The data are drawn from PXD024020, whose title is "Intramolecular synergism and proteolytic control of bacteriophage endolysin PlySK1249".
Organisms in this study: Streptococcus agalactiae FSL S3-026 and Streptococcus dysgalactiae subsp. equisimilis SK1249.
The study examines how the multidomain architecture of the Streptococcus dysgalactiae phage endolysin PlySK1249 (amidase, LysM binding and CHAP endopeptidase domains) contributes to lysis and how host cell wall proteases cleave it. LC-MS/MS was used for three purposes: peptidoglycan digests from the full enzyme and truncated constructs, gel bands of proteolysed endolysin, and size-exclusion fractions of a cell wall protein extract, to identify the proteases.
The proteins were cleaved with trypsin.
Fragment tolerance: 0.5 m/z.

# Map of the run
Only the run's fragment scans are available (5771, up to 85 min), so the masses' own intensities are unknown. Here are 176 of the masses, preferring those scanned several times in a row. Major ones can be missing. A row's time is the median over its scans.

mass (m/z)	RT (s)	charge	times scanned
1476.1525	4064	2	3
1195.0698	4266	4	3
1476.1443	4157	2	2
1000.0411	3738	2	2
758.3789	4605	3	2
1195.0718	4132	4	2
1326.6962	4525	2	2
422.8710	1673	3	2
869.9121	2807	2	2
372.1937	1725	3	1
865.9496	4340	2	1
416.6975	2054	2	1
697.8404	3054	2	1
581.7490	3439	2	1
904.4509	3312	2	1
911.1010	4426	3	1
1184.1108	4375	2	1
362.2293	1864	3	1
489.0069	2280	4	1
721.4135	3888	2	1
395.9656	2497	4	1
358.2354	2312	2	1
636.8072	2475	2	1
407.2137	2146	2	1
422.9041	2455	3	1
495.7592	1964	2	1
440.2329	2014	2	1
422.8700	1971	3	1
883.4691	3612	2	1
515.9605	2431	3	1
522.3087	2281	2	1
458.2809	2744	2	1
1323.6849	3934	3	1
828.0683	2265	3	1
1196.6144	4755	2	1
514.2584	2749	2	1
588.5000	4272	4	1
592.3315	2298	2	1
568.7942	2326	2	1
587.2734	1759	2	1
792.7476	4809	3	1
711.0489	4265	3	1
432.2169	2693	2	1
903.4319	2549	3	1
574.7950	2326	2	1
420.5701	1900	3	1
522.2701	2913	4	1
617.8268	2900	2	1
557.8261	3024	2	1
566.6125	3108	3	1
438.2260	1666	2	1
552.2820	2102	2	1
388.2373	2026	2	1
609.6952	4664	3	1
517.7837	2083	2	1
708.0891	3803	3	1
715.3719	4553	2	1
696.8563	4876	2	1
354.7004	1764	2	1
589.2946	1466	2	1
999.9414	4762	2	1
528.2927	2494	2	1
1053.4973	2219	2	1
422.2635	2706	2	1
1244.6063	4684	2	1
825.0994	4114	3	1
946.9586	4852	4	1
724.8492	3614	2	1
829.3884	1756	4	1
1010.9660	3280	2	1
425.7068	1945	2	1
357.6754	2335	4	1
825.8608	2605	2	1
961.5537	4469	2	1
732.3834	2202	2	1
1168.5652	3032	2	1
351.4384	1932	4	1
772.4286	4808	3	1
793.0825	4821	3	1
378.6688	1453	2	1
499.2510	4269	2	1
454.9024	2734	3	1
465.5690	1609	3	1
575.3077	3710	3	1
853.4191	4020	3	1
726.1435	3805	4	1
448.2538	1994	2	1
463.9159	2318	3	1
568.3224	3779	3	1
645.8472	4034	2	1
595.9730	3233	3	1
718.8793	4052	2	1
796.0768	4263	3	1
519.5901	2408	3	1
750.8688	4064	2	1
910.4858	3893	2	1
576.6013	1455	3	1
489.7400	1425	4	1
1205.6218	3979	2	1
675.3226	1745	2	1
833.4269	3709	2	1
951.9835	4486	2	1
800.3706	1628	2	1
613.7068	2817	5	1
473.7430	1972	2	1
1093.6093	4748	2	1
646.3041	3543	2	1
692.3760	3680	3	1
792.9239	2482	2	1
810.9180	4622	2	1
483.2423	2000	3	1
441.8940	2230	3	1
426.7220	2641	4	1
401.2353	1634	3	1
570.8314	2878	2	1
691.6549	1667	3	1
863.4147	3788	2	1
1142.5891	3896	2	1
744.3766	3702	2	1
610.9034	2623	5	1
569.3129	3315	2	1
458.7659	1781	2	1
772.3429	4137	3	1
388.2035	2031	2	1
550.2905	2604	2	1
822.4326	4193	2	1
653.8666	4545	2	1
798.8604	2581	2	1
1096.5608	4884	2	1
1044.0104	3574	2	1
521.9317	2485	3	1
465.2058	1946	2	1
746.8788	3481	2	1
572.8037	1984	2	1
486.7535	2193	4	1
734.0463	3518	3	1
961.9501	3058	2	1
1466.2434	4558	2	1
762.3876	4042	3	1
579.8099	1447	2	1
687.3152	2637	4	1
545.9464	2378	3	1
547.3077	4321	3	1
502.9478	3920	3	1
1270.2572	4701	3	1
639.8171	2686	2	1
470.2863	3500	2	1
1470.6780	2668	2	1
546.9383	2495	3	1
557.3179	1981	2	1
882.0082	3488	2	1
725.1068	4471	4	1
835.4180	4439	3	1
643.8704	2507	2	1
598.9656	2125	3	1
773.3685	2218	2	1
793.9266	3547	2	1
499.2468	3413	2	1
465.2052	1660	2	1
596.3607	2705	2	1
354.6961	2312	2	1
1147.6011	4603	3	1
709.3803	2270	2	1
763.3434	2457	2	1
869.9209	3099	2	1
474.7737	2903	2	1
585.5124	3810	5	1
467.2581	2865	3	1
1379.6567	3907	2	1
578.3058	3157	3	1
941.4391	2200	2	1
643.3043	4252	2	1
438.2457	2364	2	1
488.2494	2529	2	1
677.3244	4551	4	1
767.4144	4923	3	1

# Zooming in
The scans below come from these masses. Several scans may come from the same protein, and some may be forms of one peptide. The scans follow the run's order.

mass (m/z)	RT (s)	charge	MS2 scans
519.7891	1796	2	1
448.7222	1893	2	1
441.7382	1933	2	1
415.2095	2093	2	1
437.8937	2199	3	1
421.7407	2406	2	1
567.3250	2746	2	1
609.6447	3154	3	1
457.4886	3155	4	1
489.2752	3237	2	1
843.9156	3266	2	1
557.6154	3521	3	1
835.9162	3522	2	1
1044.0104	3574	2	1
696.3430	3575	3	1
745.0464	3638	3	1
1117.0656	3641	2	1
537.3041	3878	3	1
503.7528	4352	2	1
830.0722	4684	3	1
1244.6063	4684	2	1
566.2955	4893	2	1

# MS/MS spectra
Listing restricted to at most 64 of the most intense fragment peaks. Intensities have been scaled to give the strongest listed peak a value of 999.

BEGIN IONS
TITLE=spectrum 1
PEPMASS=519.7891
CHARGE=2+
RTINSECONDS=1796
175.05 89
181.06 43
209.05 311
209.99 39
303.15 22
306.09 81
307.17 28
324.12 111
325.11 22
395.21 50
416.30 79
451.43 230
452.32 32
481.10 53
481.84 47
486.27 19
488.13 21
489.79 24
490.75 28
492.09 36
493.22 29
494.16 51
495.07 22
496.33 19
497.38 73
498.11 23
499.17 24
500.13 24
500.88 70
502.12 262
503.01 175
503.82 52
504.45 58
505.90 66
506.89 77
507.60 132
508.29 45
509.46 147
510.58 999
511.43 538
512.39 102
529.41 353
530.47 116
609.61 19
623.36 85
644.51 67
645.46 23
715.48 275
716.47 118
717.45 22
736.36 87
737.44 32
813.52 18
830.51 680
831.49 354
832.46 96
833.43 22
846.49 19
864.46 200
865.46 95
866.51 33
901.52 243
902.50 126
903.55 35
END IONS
Peptide call: HADADILKR - almost certain, 99%
Identified fragments: 175.05 y1, 303.15 y2, 416.30 y3, 529.41 y4, 644.51 y5, 715.48 y6, 830.51 y7, 901.52 y8, 451.43 y8^2+, 209.05 b2, 324.12 b3, 395.21 b4, 623.36 b6, 736.36 b7, 864.46 b8, 306.09 b3-18, 846.49 b8-18, 181.06 a2, 510.58 parent-18^2+, 530.47 y4 M+1, 645.46 y5 M+1, 716.47 y6 M+1, 737.44 b7 M+1, 831.49 y7 M+1, 865.46 b8 M+1, 902.50 y8 M+1

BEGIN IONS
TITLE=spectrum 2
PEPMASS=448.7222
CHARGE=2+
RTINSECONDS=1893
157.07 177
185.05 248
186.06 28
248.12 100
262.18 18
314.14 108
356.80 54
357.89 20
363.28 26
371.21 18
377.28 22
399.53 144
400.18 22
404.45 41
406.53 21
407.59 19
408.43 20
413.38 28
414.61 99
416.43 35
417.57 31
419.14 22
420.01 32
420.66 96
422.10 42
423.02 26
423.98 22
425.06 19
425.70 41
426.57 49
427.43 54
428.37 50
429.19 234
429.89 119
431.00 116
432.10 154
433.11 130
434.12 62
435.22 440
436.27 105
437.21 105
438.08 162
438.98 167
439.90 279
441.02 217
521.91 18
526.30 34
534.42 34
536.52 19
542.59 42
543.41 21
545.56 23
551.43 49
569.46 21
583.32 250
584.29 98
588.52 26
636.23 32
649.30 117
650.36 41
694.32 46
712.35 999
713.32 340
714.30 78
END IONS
Peptide call: AIEGYDTK - almost certain, 99%
Identified fragments: 248.12 y2, 363.28 y3, 526.30 y4, 583.32 y5, 712.35 y6, 185.05 b2, 314.14 b3, 371.21 b4, 649.30 b6, 694.32 y6-18, 157.07 a2, 439.90 parent-18^2+, 584.29 y5 M+1, 650.36 b6 M+1, 713.32 y6 M+1

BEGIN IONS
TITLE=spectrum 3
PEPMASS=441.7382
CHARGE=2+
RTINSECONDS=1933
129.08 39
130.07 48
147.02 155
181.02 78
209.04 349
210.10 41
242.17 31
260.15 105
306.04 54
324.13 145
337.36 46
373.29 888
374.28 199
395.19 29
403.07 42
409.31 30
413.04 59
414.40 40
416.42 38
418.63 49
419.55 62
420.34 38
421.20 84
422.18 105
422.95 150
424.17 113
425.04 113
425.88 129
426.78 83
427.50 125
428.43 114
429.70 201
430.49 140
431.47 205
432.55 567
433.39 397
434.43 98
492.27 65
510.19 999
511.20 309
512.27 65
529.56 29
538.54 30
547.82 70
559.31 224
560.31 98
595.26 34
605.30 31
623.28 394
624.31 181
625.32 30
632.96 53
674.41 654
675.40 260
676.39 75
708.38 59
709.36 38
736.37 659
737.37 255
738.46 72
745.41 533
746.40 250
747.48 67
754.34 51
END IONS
Against scan 1, this peptide measures about 156.10 Da lighter. Shared peaks include that scan's b2, b3, b4, b6 and b7. Shifted by that mass: that scan's y2 to 147.02 (y1 here), y3 to 260.15 (y2 here), y4 to 373.29 (y3 here), y6 to 559.31 (y5 here), y7 to 674.41 (y6 here).
Peptide call: HADADILK - almost certain, 99%
Identified fragments: 147.02 y1, 260.15 y2, 373.29 y3, 559.31 y5, 674.41 y6, 745.41 y7, 209.04 b2, 324.13 b3, 395.19 b4, 510.19 b5, 623.28 b6, 736.37 b7, 129.08 y1-18, 130.07 y1-17, 242.17 y2-18, 306.04 b3-18, 492.27 b5-18, 605.30 b6-18, 181.02 a2, 595.26 a6, 708.38 a7, 432.55 parent-18^2+, 374.28 y3 M+1, 511.20 b5 M+1, 560.31 y5 M+1, 624.31 b6 M+1, 675.40 y6 M+1, 737.37 b7 M+1, 746.40 y7 M+1

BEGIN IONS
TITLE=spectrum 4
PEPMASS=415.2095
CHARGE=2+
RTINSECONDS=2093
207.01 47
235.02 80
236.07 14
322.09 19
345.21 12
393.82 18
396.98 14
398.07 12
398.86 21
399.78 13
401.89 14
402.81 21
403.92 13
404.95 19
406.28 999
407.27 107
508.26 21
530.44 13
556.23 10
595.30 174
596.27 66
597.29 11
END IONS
Peptide call: AYSYAVR - highly likely, 90%
Identified fragments: 508.26 y4, 595.30 y5, 235.02 b2, 207.01 a2, 406.28 parent-18^2+, 596.27 y5 M+1

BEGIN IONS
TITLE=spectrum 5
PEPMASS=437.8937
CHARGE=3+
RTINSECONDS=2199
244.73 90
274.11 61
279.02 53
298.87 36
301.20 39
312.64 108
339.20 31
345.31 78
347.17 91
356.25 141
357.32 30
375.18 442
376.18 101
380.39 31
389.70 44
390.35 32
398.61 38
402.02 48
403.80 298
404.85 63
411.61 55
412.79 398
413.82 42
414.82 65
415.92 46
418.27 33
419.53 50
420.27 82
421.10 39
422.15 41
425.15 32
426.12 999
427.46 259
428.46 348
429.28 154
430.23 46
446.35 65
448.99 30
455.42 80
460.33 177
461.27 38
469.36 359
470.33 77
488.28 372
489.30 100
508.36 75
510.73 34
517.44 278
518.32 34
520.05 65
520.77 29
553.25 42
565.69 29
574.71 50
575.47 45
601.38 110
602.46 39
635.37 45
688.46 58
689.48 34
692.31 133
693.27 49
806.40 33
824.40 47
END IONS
Peptide call: YDHHASLITVR - highly likely, 90%
Identified fragments: 274.11 y2, 375.18 y3, 488.28 y4, 244.73 y4^2+, 601.38 y5, 688.46 y6, 517.44 y9^2+, 279.02 b2, 553.25 b4, 312.64 b5^2+, 356.25 b6^2+, 824.40 b7, 412.79 b7^2+, 469.36 b8^2+, 403.80 b7-18^2+, 460.33 b8-18^2+, 347.17 b6-18^2+ or b9^3+, 376.18 y3 M+1, 489.30 y4 M+1, 602.46 y5 M+1, 689.48 y6 M+1

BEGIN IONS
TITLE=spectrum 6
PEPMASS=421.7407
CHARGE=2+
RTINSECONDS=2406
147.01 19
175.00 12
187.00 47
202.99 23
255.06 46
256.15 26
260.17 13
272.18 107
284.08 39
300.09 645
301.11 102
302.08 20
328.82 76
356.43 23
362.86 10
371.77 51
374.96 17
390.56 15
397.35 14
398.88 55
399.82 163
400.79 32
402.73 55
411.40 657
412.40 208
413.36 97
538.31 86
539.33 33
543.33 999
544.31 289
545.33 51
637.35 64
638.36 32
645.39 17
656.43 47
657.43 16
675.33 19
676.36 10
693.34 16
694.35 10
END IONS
Peptide call: DALPGTIR - about even, 60%
Identified fragments: 543.33 y5, 656.43 y6, 328.82 y6^2+, 187.00 b2, 300.09 b3, 272.18 a3, 544.31 y5 M+1, 657.43 y6 M+1

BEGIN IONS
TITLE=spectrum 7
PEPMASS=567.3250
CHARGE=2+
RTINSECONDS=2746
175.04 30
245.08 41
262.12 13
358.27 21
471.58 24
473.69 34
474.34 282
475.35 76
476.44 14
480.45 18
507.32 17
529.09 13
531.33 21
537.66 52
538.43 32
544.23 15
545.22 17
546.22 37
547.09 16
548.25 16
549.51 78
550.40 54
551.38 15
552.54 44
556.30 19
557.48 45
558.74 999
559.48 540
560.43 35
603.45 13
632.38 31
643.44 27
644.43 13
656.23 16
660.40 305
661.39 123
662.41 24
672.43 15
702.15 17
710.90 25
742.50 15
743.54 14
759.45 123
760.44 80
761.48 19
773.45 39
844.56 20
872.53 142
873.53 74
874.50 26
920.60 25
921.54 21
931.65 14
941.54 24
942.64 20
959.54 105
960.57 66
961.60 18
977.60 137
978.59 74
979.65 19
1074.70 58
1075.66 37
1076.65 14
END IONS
Peptide call: RGFIGEVISR - almost certain, 99%
Identified fragments: 175.04 y1, 660.40 y6, 773.45 y7, 920.60 y8, 977.60 y9, 531.33 b5, 759.45 b7, 872.53 b8, 959.54 b9, 245.08 y2-17, 358.27 y3-17, 941.54 b9-18, 632.38 a6, 844.56 a8, 474.34 y4 or b4, 558.74 parent-18^2+, 661.39 y6 M+1, 873.53 b8 M+1, 978.59 y9 M+1

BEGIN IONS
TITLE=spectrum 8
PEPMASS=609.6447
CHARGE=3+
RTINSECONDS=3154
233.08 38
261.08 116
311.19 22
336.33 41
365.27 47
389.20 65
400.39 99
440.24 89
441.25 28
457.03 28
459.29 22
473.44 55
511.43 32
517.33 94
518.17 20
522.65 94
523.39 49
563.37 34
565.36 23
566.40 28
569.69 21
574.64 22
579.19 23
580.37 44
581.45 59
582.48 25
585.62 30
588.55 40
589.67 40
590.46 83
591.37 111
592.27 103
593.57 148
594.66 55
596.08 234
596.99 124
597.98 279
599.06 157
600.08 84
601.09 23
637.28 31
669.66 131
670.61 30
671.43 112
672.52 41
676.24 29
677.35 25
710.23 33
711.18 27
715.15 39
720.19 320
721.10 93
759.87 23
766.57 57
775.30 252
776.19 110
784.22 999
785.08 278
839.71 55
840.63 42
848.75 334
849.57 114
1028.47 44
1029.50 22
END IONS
Peptide call: MEQTFFMIKPDGVKR - highly likely, 90%
Identified fragments: 459.29 y4, 671.43 y6, 400.39 y7^2+, 457.03 y8^2+, 522.65 y9^2+, 596.08 y10^2+, 669.66 y11^2+, 720.19 y12^2+, 848.75 y14^2+, 261.08 b2, 389.20 b3, 637.28 b5, 1028.47 b8, 233.08 a2, 784.22 y13^2+ or b6, 672.52 y6 M+1, 1029.50 b8 M+1

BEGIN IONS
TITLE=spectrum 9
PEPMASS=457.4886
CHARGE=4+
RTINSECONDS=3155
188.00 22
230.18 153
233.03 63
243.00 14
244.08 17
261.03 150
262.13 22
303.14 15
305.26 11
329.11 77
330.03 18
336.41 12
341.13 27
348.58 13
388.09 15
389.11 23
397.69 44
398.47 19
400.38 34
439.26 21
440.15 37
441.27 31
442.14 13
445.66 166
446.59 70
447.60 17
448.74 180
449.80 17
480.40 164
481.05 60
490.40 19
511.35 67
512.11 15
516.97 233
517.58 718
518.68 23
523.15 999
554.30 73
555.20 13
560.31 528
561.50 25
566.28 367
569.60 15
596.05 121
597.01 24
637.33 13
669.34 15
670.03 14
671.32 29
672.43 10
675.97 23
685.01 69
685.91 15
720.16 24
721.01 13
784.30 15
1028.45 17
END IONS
The same neutral mass as scan 8, in a different charge state and at about the same time. The peaks in common include scan 8's b2, b3, y6, y7^2+, y10^2+ and y12^2+.
Peptide call: MEQTFFMIKPDGVKR - almost certain, 99%
Identified fragments: 230.18 y4^2+, 671.32 y6, 400.38 y7^2+, 596.05 y10^2+, 397.69 y10^3+, 720.16 y12^2+, 480.40 y12^3+, 523.15 y13^3+, 566.28 y14^3+, 261.03 b2, 389.11 b3, 685.01 b11^2+, 516.97 y13-18^3+, 675.97 b11-18^2+, 233.03 a2, 672.43 y6 M+1

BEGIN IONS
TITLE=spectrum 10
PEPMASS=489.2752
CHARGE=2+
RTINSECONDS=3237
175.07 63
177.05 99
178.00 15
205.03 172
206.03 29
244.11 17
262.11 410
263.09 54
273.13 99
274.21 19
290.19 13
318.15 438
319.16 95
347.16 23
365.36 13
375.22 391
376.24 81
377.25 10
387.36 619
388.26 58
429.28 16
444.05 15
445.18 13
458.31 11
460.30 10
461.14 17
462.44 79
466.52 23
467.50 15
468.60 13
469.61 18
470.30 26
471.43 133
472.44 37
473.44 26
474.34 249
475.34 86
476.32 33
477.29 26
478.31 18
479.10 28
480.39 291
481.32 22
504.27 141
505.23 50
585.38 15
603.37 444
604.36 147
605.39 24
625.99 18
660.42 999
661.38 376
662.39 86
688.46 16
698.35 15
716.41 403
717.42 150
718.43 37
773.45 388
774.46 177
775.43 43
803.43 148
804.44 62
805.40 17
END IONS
Relative to scan 7, this peptide measures about 156.10 Da lighter. Shared peaks include that scan's y1, y6 and y7. Shifted by that mass: that scan's b8 to 716.41 (b7 here), b9 to 803.43 (b8 here).
Peptide call: GFIGEVISR - almost certain, 99%
Identified fragments: 175.07 y1, 262.11 y2, 474.34 y4, 603.37 y5, 660.42 y6, 773.45 y7, 387.36 y7^2+, 205.03 b2, 318.15 b3, 504.27 b5, 716.41 b7, 803.43 b8, 177.05 a2, 347.16 a4, 375.22 y3 or b4, 480.39 parent-18^2+, 475.34 y4 M+1, 505.23 b5 M+1, 604.36 y5 M+1, 661.38 y6 M+1, 717.42 b7 M+1, 774.46 y7 M+1, 804.44 b8 M+1

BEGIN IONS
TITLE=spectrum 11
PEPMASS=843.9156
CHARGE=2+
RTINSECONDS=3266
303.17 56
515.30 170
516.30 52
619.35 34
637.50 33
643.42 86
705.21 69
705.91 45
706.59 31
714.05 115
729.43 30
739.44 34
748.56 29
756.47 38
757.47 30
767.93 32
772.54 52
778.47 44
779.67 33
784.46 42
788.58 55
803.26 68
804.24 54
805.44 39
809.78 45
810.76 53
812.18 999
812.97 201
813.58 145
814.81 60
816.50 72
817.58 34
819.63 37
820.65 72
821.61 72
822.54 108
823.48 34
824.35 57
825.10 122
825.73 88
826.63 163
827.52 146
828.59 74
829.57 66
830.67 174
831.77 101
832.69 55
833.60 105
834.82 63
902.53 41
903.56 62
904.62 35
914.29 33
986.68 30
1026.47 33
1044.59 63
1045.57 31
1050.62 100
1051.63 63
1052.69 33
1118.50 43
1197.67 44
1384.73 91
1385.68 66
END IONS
Peptide call: MEQTFFM(+15.99)IKPDGVK - almost certain, 99%
Identified fragments: 303.17 y3, 515.30 y5, 643.42 y6, 903.56 y8, 1050.62 y9, 1197.67 y10, 714.05 y12^2+, 778.47 y13^2+, 637.50 b5, 784.46 b6, 1044.59 b8, 1384.73 b11, 739.44 y7-17, 619.35 b5-18, 914.29 b7-17, 1026.47 b8-18, 516.30 y5 M+1, 904.62 y8 M+1, 1045.57 b8 M+1, 1051.63 y9 M+1, 1385.68 b11 M+1

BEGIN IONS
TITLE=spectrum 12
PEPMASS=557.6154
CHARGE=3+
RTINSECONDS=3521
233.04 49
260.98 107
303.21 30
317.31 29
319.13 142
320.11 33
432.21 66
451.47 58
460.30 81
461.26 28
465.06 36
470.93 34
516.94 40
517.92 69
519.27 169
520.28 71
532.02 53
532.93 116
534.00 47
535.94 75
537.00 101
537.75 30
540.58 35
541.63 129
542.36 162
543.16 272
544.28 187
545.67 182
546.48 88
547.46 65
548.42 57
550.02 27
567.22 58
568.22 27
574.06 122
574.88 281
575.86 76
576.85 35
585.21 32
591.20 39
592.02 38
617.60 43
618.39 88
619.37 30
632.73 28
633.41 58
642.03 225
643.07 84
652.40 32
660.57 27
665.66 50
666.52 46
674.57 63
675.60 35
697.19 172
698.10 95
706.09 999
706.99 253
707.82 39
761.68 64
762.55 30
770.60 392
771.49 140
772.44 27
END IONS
Against scan 11, this peptide measures about 15.99 Da lighter. The peaks in common include that scan's y3. Shifted by that mass, divided by the ion's charge: that scan's y12^2+ to 706.09, y13^2+ to 770.60.
Peptide call: MEQTFFMIKPDGVK - almost certain, 98%
Identified fragments: 303.21 y3, 642.03 y11^2+, 706.09 y12^2+, 770.60 y13^2+, 260.98 b2, 618.39 b10-18^2+

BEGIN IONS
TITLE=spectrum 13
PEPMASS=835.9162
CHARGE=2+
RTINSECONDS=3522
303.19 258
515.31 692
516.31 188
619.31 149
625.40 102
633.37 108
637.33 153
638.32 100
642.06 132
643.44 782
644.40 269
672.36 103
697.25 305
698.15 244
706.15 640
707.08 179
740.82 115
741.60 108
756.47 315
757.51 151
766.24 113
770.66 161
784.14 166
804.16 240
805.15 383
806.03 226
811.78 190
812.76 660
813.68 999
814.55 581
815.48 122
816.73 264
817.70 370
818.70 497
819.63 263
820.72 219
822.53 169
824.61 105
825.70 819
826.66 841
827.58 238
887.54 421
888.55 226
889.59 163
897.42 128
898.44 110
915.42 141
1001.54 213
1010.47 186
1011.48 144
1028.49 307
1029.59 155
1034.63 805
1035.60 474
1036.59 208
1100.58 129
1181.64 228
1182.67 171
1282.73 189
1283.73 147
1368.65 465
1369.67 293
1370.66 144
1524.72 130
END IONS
The same neutral mass as scan 12, in a different charge state and at about the same time. Recurring here: that scan's y3, y11^2+, y12^2+ and y13^2+.
Peptide call: MEQTFFMIKPDGVK - almost certain, 99%
Identified fragments: 303.19 y3, 515.31 y5, 643.44 y6, 756.47 y7, 887.54 y8, 1034.63 y9, 1181.64 y10, 1282.73 y11, 642.06 y11^2+, 706.15 y12^2+, 770.66 y13^2+, 637.33 b5, 915.42 b7, 1028.49 b8, 1368.65 b11, 1524.72 b13, 625.40 y6-18, 619.31 b5-18, 897.42 b7-18, 1010.47 b8-18, 826.66 parent-18^2+, 516.31 y5 M+1, 644.40 y6 M+1, 757.51 y7 M+1, 888.55 y8 M+1, 1029.59 b8 M+1, 1035.60 y9 M+1, 1182.67 y10 M+1, 1283.73 y11 M+1, 1369.67 b11 M+1

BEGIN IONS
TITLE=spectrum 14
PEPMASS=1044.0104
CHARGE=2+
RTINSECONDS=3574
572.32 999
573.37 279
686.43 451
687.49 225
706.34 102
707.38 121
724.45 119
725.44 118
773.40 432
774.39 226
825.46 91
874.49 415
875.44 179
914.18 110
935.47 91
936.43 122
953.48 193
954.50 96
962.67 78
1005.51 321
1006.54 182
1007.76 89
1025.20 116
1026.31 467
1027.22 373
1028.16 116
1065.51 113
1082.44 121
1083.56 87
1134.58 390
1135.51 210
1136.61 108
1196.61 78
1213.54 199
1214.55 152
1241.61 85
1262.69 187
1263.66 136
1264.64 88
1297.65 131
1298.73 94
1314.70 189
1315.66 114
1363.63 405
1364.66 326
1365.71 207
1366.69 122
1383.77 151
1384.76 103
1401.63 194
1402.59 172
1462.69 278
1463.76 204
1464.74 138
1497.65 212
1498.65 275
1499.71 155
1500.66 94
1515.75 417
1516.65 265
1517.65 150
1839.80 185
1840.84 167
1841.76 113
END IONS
Peptide call: LFNSYVTQEMTSNPNLTK - almost certain, 99%
Identified fragments: 572.32 y5, 686.43 y6, 773.40 y7, 874.49 y8, 1005.51 y9, 1134.58 y10, 1262.69 y11, 1363.63 y12, 1462.69 y13, 914.18 y16^2+, 724.45 b6, 825.46 b7, 953.48 b8, 1082.44 b9, 1213.54 b10, 1314.70 b11, 1401.63 b12, 1515.75 b13, 1839.80 b16, 706.34 b6-18, 707.38 b6-17, 935.47 b8-18, 936.43 b8-17, 1065.51 b9-17, 1196.61 b10-17, 1297.65 b11-17, 1497.65 b13-18, 1498.65 b13-17, 573.37 y5 M+1, 687.49 y6 M+1, 774.39 y7 M+1, 875.44 y8 M+1, 954.50 b8 M+1, 1006.54 y9 M+1, 1083.56 b9 M+1, 1135.51 y10 M+1, 1214.55 b10 M+1, 1263.66 y11 M+1, 1298.73 b11-17 M+1, 1315.66 b11 M+1, 1364.66 y12 M+1, 1402.59 b12 M+1, 1463.76 y13 M+1, 1499.71 b13-17 M+1, 1516.65 b13 M+1, 1840.84 b16 M+1

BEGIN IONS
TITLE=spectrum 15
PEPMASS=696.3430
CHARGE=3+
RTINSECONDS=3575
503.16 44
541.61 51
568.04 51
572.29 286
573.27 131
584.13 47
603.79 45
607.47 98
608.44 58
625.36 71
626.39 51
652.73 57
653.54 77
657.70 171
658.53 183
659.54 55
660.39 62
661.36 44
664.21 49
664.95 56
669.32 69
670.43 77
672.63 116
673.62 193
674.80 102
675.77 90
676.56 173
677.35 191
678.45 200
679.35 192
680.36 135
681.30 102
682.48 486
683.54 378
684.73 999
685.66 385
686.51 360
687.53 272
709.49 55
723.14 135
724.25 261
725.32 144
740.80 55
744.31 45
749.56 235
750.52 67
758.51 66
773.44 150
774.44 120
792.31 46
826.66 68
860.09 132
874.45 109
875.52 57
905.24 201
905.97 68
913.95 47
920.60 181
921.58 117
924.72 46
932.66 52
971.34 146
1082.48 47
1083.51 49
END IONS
Same neutral mass as scan 14, at another charge and at about the same time. Recurring here: that scan's b6, b9, y5, y7, y8 and y16^2+.
Peptide call: LFNSYVTQEMTSNPNLTK - almost certain, 99%
Identified fragments: 572.29 y5, 773.44 y7, 874.45 y8, 682.48 y12^2+, 913.95 y16^2+, 625.36 b5, 724.25 b6, 1082.48 b9, 607.47 b10^2+, 657.70 b11^2+, 920.60 b16^2+, 971.34 b17^2+, 749.56 b13-18^2+, 573.27 y5 M+1, 725.32 b6 M+1, 875.52 y8 M+1

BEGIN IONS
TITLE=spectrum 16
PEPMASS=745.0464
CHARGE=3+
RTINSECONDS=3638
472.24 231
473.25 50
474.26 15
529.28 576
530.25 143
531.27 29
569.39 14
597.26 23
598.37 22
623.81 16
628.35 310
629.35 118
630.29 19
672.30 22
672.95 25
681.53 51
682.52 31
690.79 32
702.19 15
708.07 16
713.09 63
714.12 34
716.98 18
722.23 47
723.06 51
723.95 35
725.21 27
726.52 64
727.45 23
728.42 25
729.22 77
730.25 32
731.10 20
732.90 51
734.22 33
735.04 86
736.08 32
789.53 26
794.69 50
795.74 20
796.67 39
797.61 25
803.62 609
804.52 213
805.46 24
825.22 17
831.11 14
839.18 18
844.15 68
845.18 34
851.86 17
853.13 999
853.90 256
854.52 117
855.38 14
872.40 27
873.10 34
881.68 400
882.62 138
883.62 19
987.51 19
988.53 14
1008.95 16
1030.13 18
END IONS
Peptide call: EIVQYAADKDIDMIVGPEAR - highly likely, 90%
Identified fragments: 472.24 y4, 529.28 y5, 628.35 y6, 681.53 b12^2+, 803.62 b14^2+, 853.13 b15^2+, 881.68 b16^2+, 854.52 y8-18, 473.25 y4 M+1, 530.25 y5 M+1, 629.35 y6 M+1, 855.38 y8-18 M+1

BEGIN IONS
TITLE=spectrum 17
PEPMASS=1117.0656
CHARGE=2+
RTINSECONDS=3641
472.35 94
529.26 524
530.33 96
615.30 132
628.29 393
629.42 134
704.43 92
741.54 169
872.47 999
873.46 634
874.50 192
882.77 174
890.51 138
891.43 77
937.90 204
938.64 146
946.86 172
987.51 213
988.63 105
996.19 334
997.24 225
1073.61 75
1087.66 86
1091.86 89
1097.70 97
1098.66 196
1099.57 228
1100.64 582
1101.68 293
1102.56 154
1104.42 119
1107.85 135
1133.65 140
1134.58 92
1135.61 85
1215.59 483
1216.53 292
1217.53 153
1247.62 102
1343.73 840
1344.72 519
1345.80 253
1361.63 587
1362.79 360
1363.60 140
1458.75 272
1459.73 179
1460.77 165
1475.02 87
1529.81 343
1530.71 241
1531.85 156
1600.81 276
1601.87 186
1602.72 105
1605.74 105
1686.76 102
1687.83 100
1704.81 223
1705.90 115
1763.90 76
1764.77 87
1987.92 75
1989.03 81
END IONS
The same neutral mass as scan 16, in a different charge state and at about the same time. Shared peaks include scan 16's y4, y5 and y6.
Peptide call: EIVQYAADKDIDMIVGPEAR - almost certain, 99%
Identified fragments: 472.35 y4, 529.26 y5, 628.29 y6, 741.54 y7, 872.47 y8, 987.51 y9, 1100.64 y10, 1215.59 y11, 1343.73 y12, 1458.75 y13, 1529.81 y14, 1600.81 y15, 1763.90 y16, 996.19 y18^2+, 704.43 b6, 890.51 b8, 1133.65 b10, 1361.63 b12, 1605.74 b14, 1704.81 b15, 1987.92 b18, 615.30 b5-18, 1686.76 b15-18, 530.33 y5 M+1, 629.42 y6 M+1, 873.46 y8 M+1, 891.43 b8 M+1, 988.63 y9 M+1, 1101.68 y10 M+1, 1134.58 b10 M+1, 1216.53 y11 M+1, 1344.72 y12 M+1, 1362.79 b12 M+1, 1459.73 y13 M+1, 1530.71 y14 M+1, 1601.87 y15 M+1, 1705.90 b15 M+1, 1764.77 y16 M+1, 1989.03 b18 M+1

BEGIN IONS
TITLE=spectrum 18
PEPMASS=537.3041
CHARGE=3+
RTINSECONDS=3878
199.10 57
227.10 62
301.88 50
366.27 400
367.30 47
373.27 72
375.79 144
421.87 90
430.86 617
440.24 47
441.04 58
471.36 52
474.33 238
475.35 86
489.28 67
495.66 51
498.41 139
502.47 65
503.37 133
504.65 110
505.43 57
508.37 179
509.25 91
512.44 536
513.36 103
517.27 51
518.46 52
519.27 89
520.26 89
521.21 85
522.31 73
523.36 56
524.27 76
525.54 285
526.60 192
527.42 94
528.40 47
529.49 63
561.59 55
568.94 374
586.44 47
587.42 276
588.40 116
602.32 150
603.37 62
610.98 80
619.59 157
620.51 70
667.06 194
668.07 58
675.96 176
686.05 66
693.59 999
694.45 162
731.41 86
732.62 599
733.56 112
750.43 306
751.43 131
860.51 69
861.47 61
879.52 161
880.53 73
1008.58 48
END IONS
Peptide call: HHLTLEEYITLLK - almost certain, 99%
Identified fragments: 373.27 y3, 474.33 y4, 587.42 y5, 750.43 y6, 375.79 y6^2+, 879.52 y7, 440.24 y7^2+, 1008.58 y8, 504.65 y8^2+, 489.28 b4, 602.32 b5, 731.41 b6, 366.27 b6^2+, 860.51 b7, 430.86 b7^2+, 512.44 b8^2+, 568.94 b9^2+, 619.59 b10^2+, 675.96 b11^2+, 732.62 b12^2+, 421.87 b7-18^2+, 503.37 b8-18^2+, 667.06 b11-18^2+, 475.35 y4 M+1, 588.40 y5 M+1, 603.37 b5 M+1, 751.43 y6 M+1, 880.53 y7 M+1

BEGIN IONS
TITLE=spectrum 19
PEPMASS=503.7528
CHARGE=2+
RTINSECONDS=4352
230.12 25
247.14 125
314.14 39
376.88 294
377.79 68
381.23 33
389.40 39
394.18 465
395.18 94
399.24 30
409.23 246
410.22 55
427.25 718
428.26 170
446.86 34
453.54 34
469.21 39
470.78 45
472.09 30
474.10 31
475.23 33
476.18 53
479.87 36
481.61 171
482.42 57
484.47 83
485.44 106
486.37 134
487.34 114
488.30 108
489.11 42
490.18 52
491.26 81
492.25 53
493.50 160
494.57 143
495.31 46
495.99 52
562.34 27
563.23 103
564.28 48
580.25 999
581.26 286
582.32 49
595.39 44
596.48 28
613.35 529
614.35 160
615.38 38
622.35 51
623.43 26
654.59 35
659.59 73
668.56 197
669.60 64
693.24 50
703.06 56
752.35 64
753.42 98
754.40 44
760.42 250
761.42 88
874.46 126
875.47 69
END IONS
Peptide call: EIAIWFNN - almost certain, 99%
Identified fragments: 247.14 y2, 394.18 y3, 580.25 y4, 314.14 b3, 427.25 b4, 613.35 b5, 760.42 b6, 874.46 b7, 230.12 y2-17, 563.23 y4-17, 409.23 b4-18, 595.39 b5-18, 399.24 a4, 395.18 y3 M+1, 410.22 b4-18 M+1, 428.26 b4 M+1, 564.28 y4-17 M+1, 581.26 y4 M+1, 614.35 b5 M+1, 761.42 b6 M+1, 875.47 b7 M+1

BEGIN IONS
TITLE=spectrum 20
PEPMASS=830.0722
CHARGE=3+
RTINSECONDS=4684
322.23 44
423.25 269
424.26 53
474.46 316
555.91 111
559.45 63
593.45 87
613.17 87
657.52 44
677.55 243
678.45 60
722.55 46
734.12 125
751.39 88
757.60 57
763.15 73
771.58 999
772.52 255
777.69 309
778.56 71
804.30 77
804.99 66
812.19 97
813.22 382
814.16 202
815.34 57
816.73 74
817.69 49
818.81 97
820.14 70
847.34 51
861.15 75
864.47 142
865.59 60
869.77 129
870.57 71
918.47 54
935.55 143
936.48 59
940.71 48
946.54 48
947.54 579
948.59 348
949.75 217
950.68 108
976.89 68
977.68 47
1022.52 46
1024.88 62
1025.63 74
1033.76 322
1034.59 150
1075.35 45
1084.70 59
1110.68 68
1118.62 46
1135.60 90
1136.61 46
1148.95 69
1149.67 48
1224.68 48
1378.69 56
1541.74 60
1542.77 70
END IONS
Peptide call: MDLNNYIASIENYPQEGITFR - highly likely, 90%
Identified fragments: 322.23 y2, 423.25 y3, 593.45 y5, 722.55 y6, 947.54 y8, 1110.68 y9, 555.91 y9^2+, 1224.68 y10, 613.17 y10^2+, 677.55 y11^2+, 734.12 y12^2+, 777.69 y13^2+, 813.22 y14^2+, 869.77 y15^2+, 751.39 b6, 864.47 b7, 935.55 b8, 1022.52 b9, 1135.60 b10, 1378.69 b12, 1541.74 b13, 771.58 b13^2+, 820.14 b14^2+, 1033.76 b18^2+, 847.34 b7-17, 918.47 b8-17, 1118.62 b10-17, 559.45 b10-18^2+, 474.46 y8^2+ or b4, 424.26 y3 M+1, 865.59 b7 M+1, 936.48 b8 M+1, 1136.61 b10 M+1, 1542.77 b13 M+1

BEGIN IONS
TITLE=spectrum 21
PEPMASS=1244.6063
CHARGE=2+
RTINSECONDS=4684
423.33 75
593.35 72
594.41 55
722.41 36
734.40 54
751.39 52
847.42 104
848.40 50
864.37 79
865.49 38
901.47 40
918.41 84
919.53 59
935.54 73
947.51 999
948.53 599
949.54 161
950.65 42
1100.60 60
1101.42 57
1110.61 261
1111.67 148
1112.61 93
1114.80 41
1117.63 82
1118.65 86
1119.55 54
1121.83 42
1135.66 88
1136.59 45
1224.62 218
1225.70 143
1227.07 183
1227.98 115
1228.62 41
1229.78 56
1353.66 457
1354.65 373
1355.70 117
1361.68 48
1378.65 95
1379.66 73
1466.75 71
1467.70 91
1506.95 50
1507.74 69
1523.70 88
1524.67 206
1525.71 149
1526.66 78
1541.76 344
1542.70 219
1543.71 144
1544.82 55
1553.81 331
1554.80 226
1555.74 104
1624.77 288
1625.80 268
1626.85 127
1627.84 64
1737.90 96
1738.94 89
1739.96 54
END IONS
Same neutral mass as scan 20, in a different charge state and at about the same time. The peaks in common include that scan's b12, b13, y3, y5, y6, y8, y9 and y10.
Peptide call: MDLNNYIASIENYPQEGITFR - highly likely, 90%
Identified fragments: 423.33 y3, 593.35 y5, 722.41 y6, 947.51 y8, 1110.61 y9, 1224.62 y10, 1353.66 y11, 1466.75 y12, 1553.81 y13, 1624.77 y14, 1737.90 y15, 1121.83 y19^2+, 751.39 b6, 864.37 b7, 935.54 b8, 1135.66 b10, 1378.65 b12, 1541.76 b13, 847.42 b7-17, 918.41 b8-17, 1117.63 b10-18, 1361.68 b12-17, 1523.70 b13-18, 1524.67 b13-17, 848.40 b7-17 M+1, 865.49 b7 M+1, 919.53 b8-17 M+1, 948.53 y8 M+1, 1111.67 y9 M+1, 1136.59 b10 M+1, 1225.70 y10 M+1, 1354.65 y11 M+1, 1379.66 b12 M+1, 1525.71 b13-17 M+1, 1542.70 b13 M+1, 1554.80 y13 M+1, 1625.80 y14 M+1, 1738.94 y15 M+1

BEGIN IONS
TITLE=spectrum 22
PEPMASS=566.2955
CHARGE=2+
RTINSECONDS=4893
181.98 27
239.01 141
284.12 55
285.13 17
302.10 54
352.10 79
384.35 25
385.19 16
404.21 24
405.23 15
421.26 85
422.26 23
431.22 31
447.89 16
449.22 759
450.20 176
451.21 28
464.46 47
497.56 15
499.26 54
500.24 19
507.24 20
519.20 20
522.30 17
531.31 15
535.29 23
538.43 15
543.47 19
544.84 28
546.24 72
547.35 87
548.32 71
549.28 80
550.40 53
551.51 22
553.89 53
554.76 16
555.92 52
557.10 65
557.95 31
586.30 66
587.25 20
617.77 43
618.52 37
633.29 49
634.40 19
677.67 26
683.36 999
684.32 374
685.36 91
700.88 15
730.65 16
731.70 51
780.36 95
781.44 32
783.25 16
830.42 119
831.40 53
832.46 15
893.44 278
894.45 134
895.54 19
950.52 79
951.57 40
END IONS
Peptide call: no confident match

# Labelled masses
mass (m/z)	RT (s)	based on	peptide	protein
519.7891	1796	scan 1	HADADILKR	ndk
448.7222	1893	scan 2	AIEGYDTK	apt
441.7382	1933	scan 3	HADADILK	ndk
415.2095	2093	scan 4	AYSYAVR	apt
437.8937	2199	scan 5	YDHHASLITVR	atpC
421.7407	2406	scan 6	DALPGTIR (uncertain)	ndk, if the peptide is right
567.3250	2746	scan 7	RGFIGEVISR	ndk
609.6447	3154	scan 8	MEQTFFMIKPDGVKR	ndk
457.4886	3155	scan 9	MEQTFFMIKPDGVKR	ndk
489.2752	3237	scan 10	GFIGEVISR	ndk
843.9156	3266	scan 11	MEQTFFM(+15.99)IKPDGVK	ndk
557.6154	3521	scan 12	MEQTFFMIKPDGVK	ndk
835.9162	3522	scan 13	MEQTFFMIKPDGVK	ndk
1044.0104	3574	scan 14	LFNSYVTQEMTSNPNLTK	D-alanyl-D-alanine carboxypeptidase (A0AB74H7T5)
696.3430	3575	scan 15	LFNSYVTQEMTSNPNLTK	D-alanyl-D-alanine carboxypeptidase (A0AB74H7T5)
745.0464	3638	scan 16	EIVQYAADKDIDMIVGPEAR	apt
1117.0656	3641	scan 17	EIVQYAADKDIDMIVGPEAR	apt
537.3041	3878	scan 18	HHLTLEEYITLLK	D-alanyl-D-alanine carboxypeptidase (A0AB74H7T5)
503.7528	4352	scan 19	EIAIWFNN	ndk
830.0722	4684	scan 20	MDLNNYIASIENYPQEGITFR	apt
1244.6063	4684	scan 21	MDLNNYIASIENYPQEGITFR	apt
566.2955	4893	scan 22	unknown	-

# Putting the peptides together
- Scans 1, 3, 7, 8, 9, 10, 11, 12, 13 and 19: 7 peptides of Nucleoside diphosphate kinase (ndk, Q8E5R4). These scans cover residues 1-24, 39-47 and 131-138 of its 138 residues. Scan 6 may belong here too.
- Scans 2, 4, 16, 17, 20 and 21: 4 peptides of Adenine phosphoribosyltransferase (apt, Q8E4W5). These scans cover residues 1-21, 32-58 and 158-165 of its 172 residues.
- Scans 14, 15 and 18: 2 peptides of D-alanyl-D-alanine carboxypeptidase (NCTC9828_02411, A0AB74H7T5). These scans cover residues 129-146 and 234-246 of its 250 residues.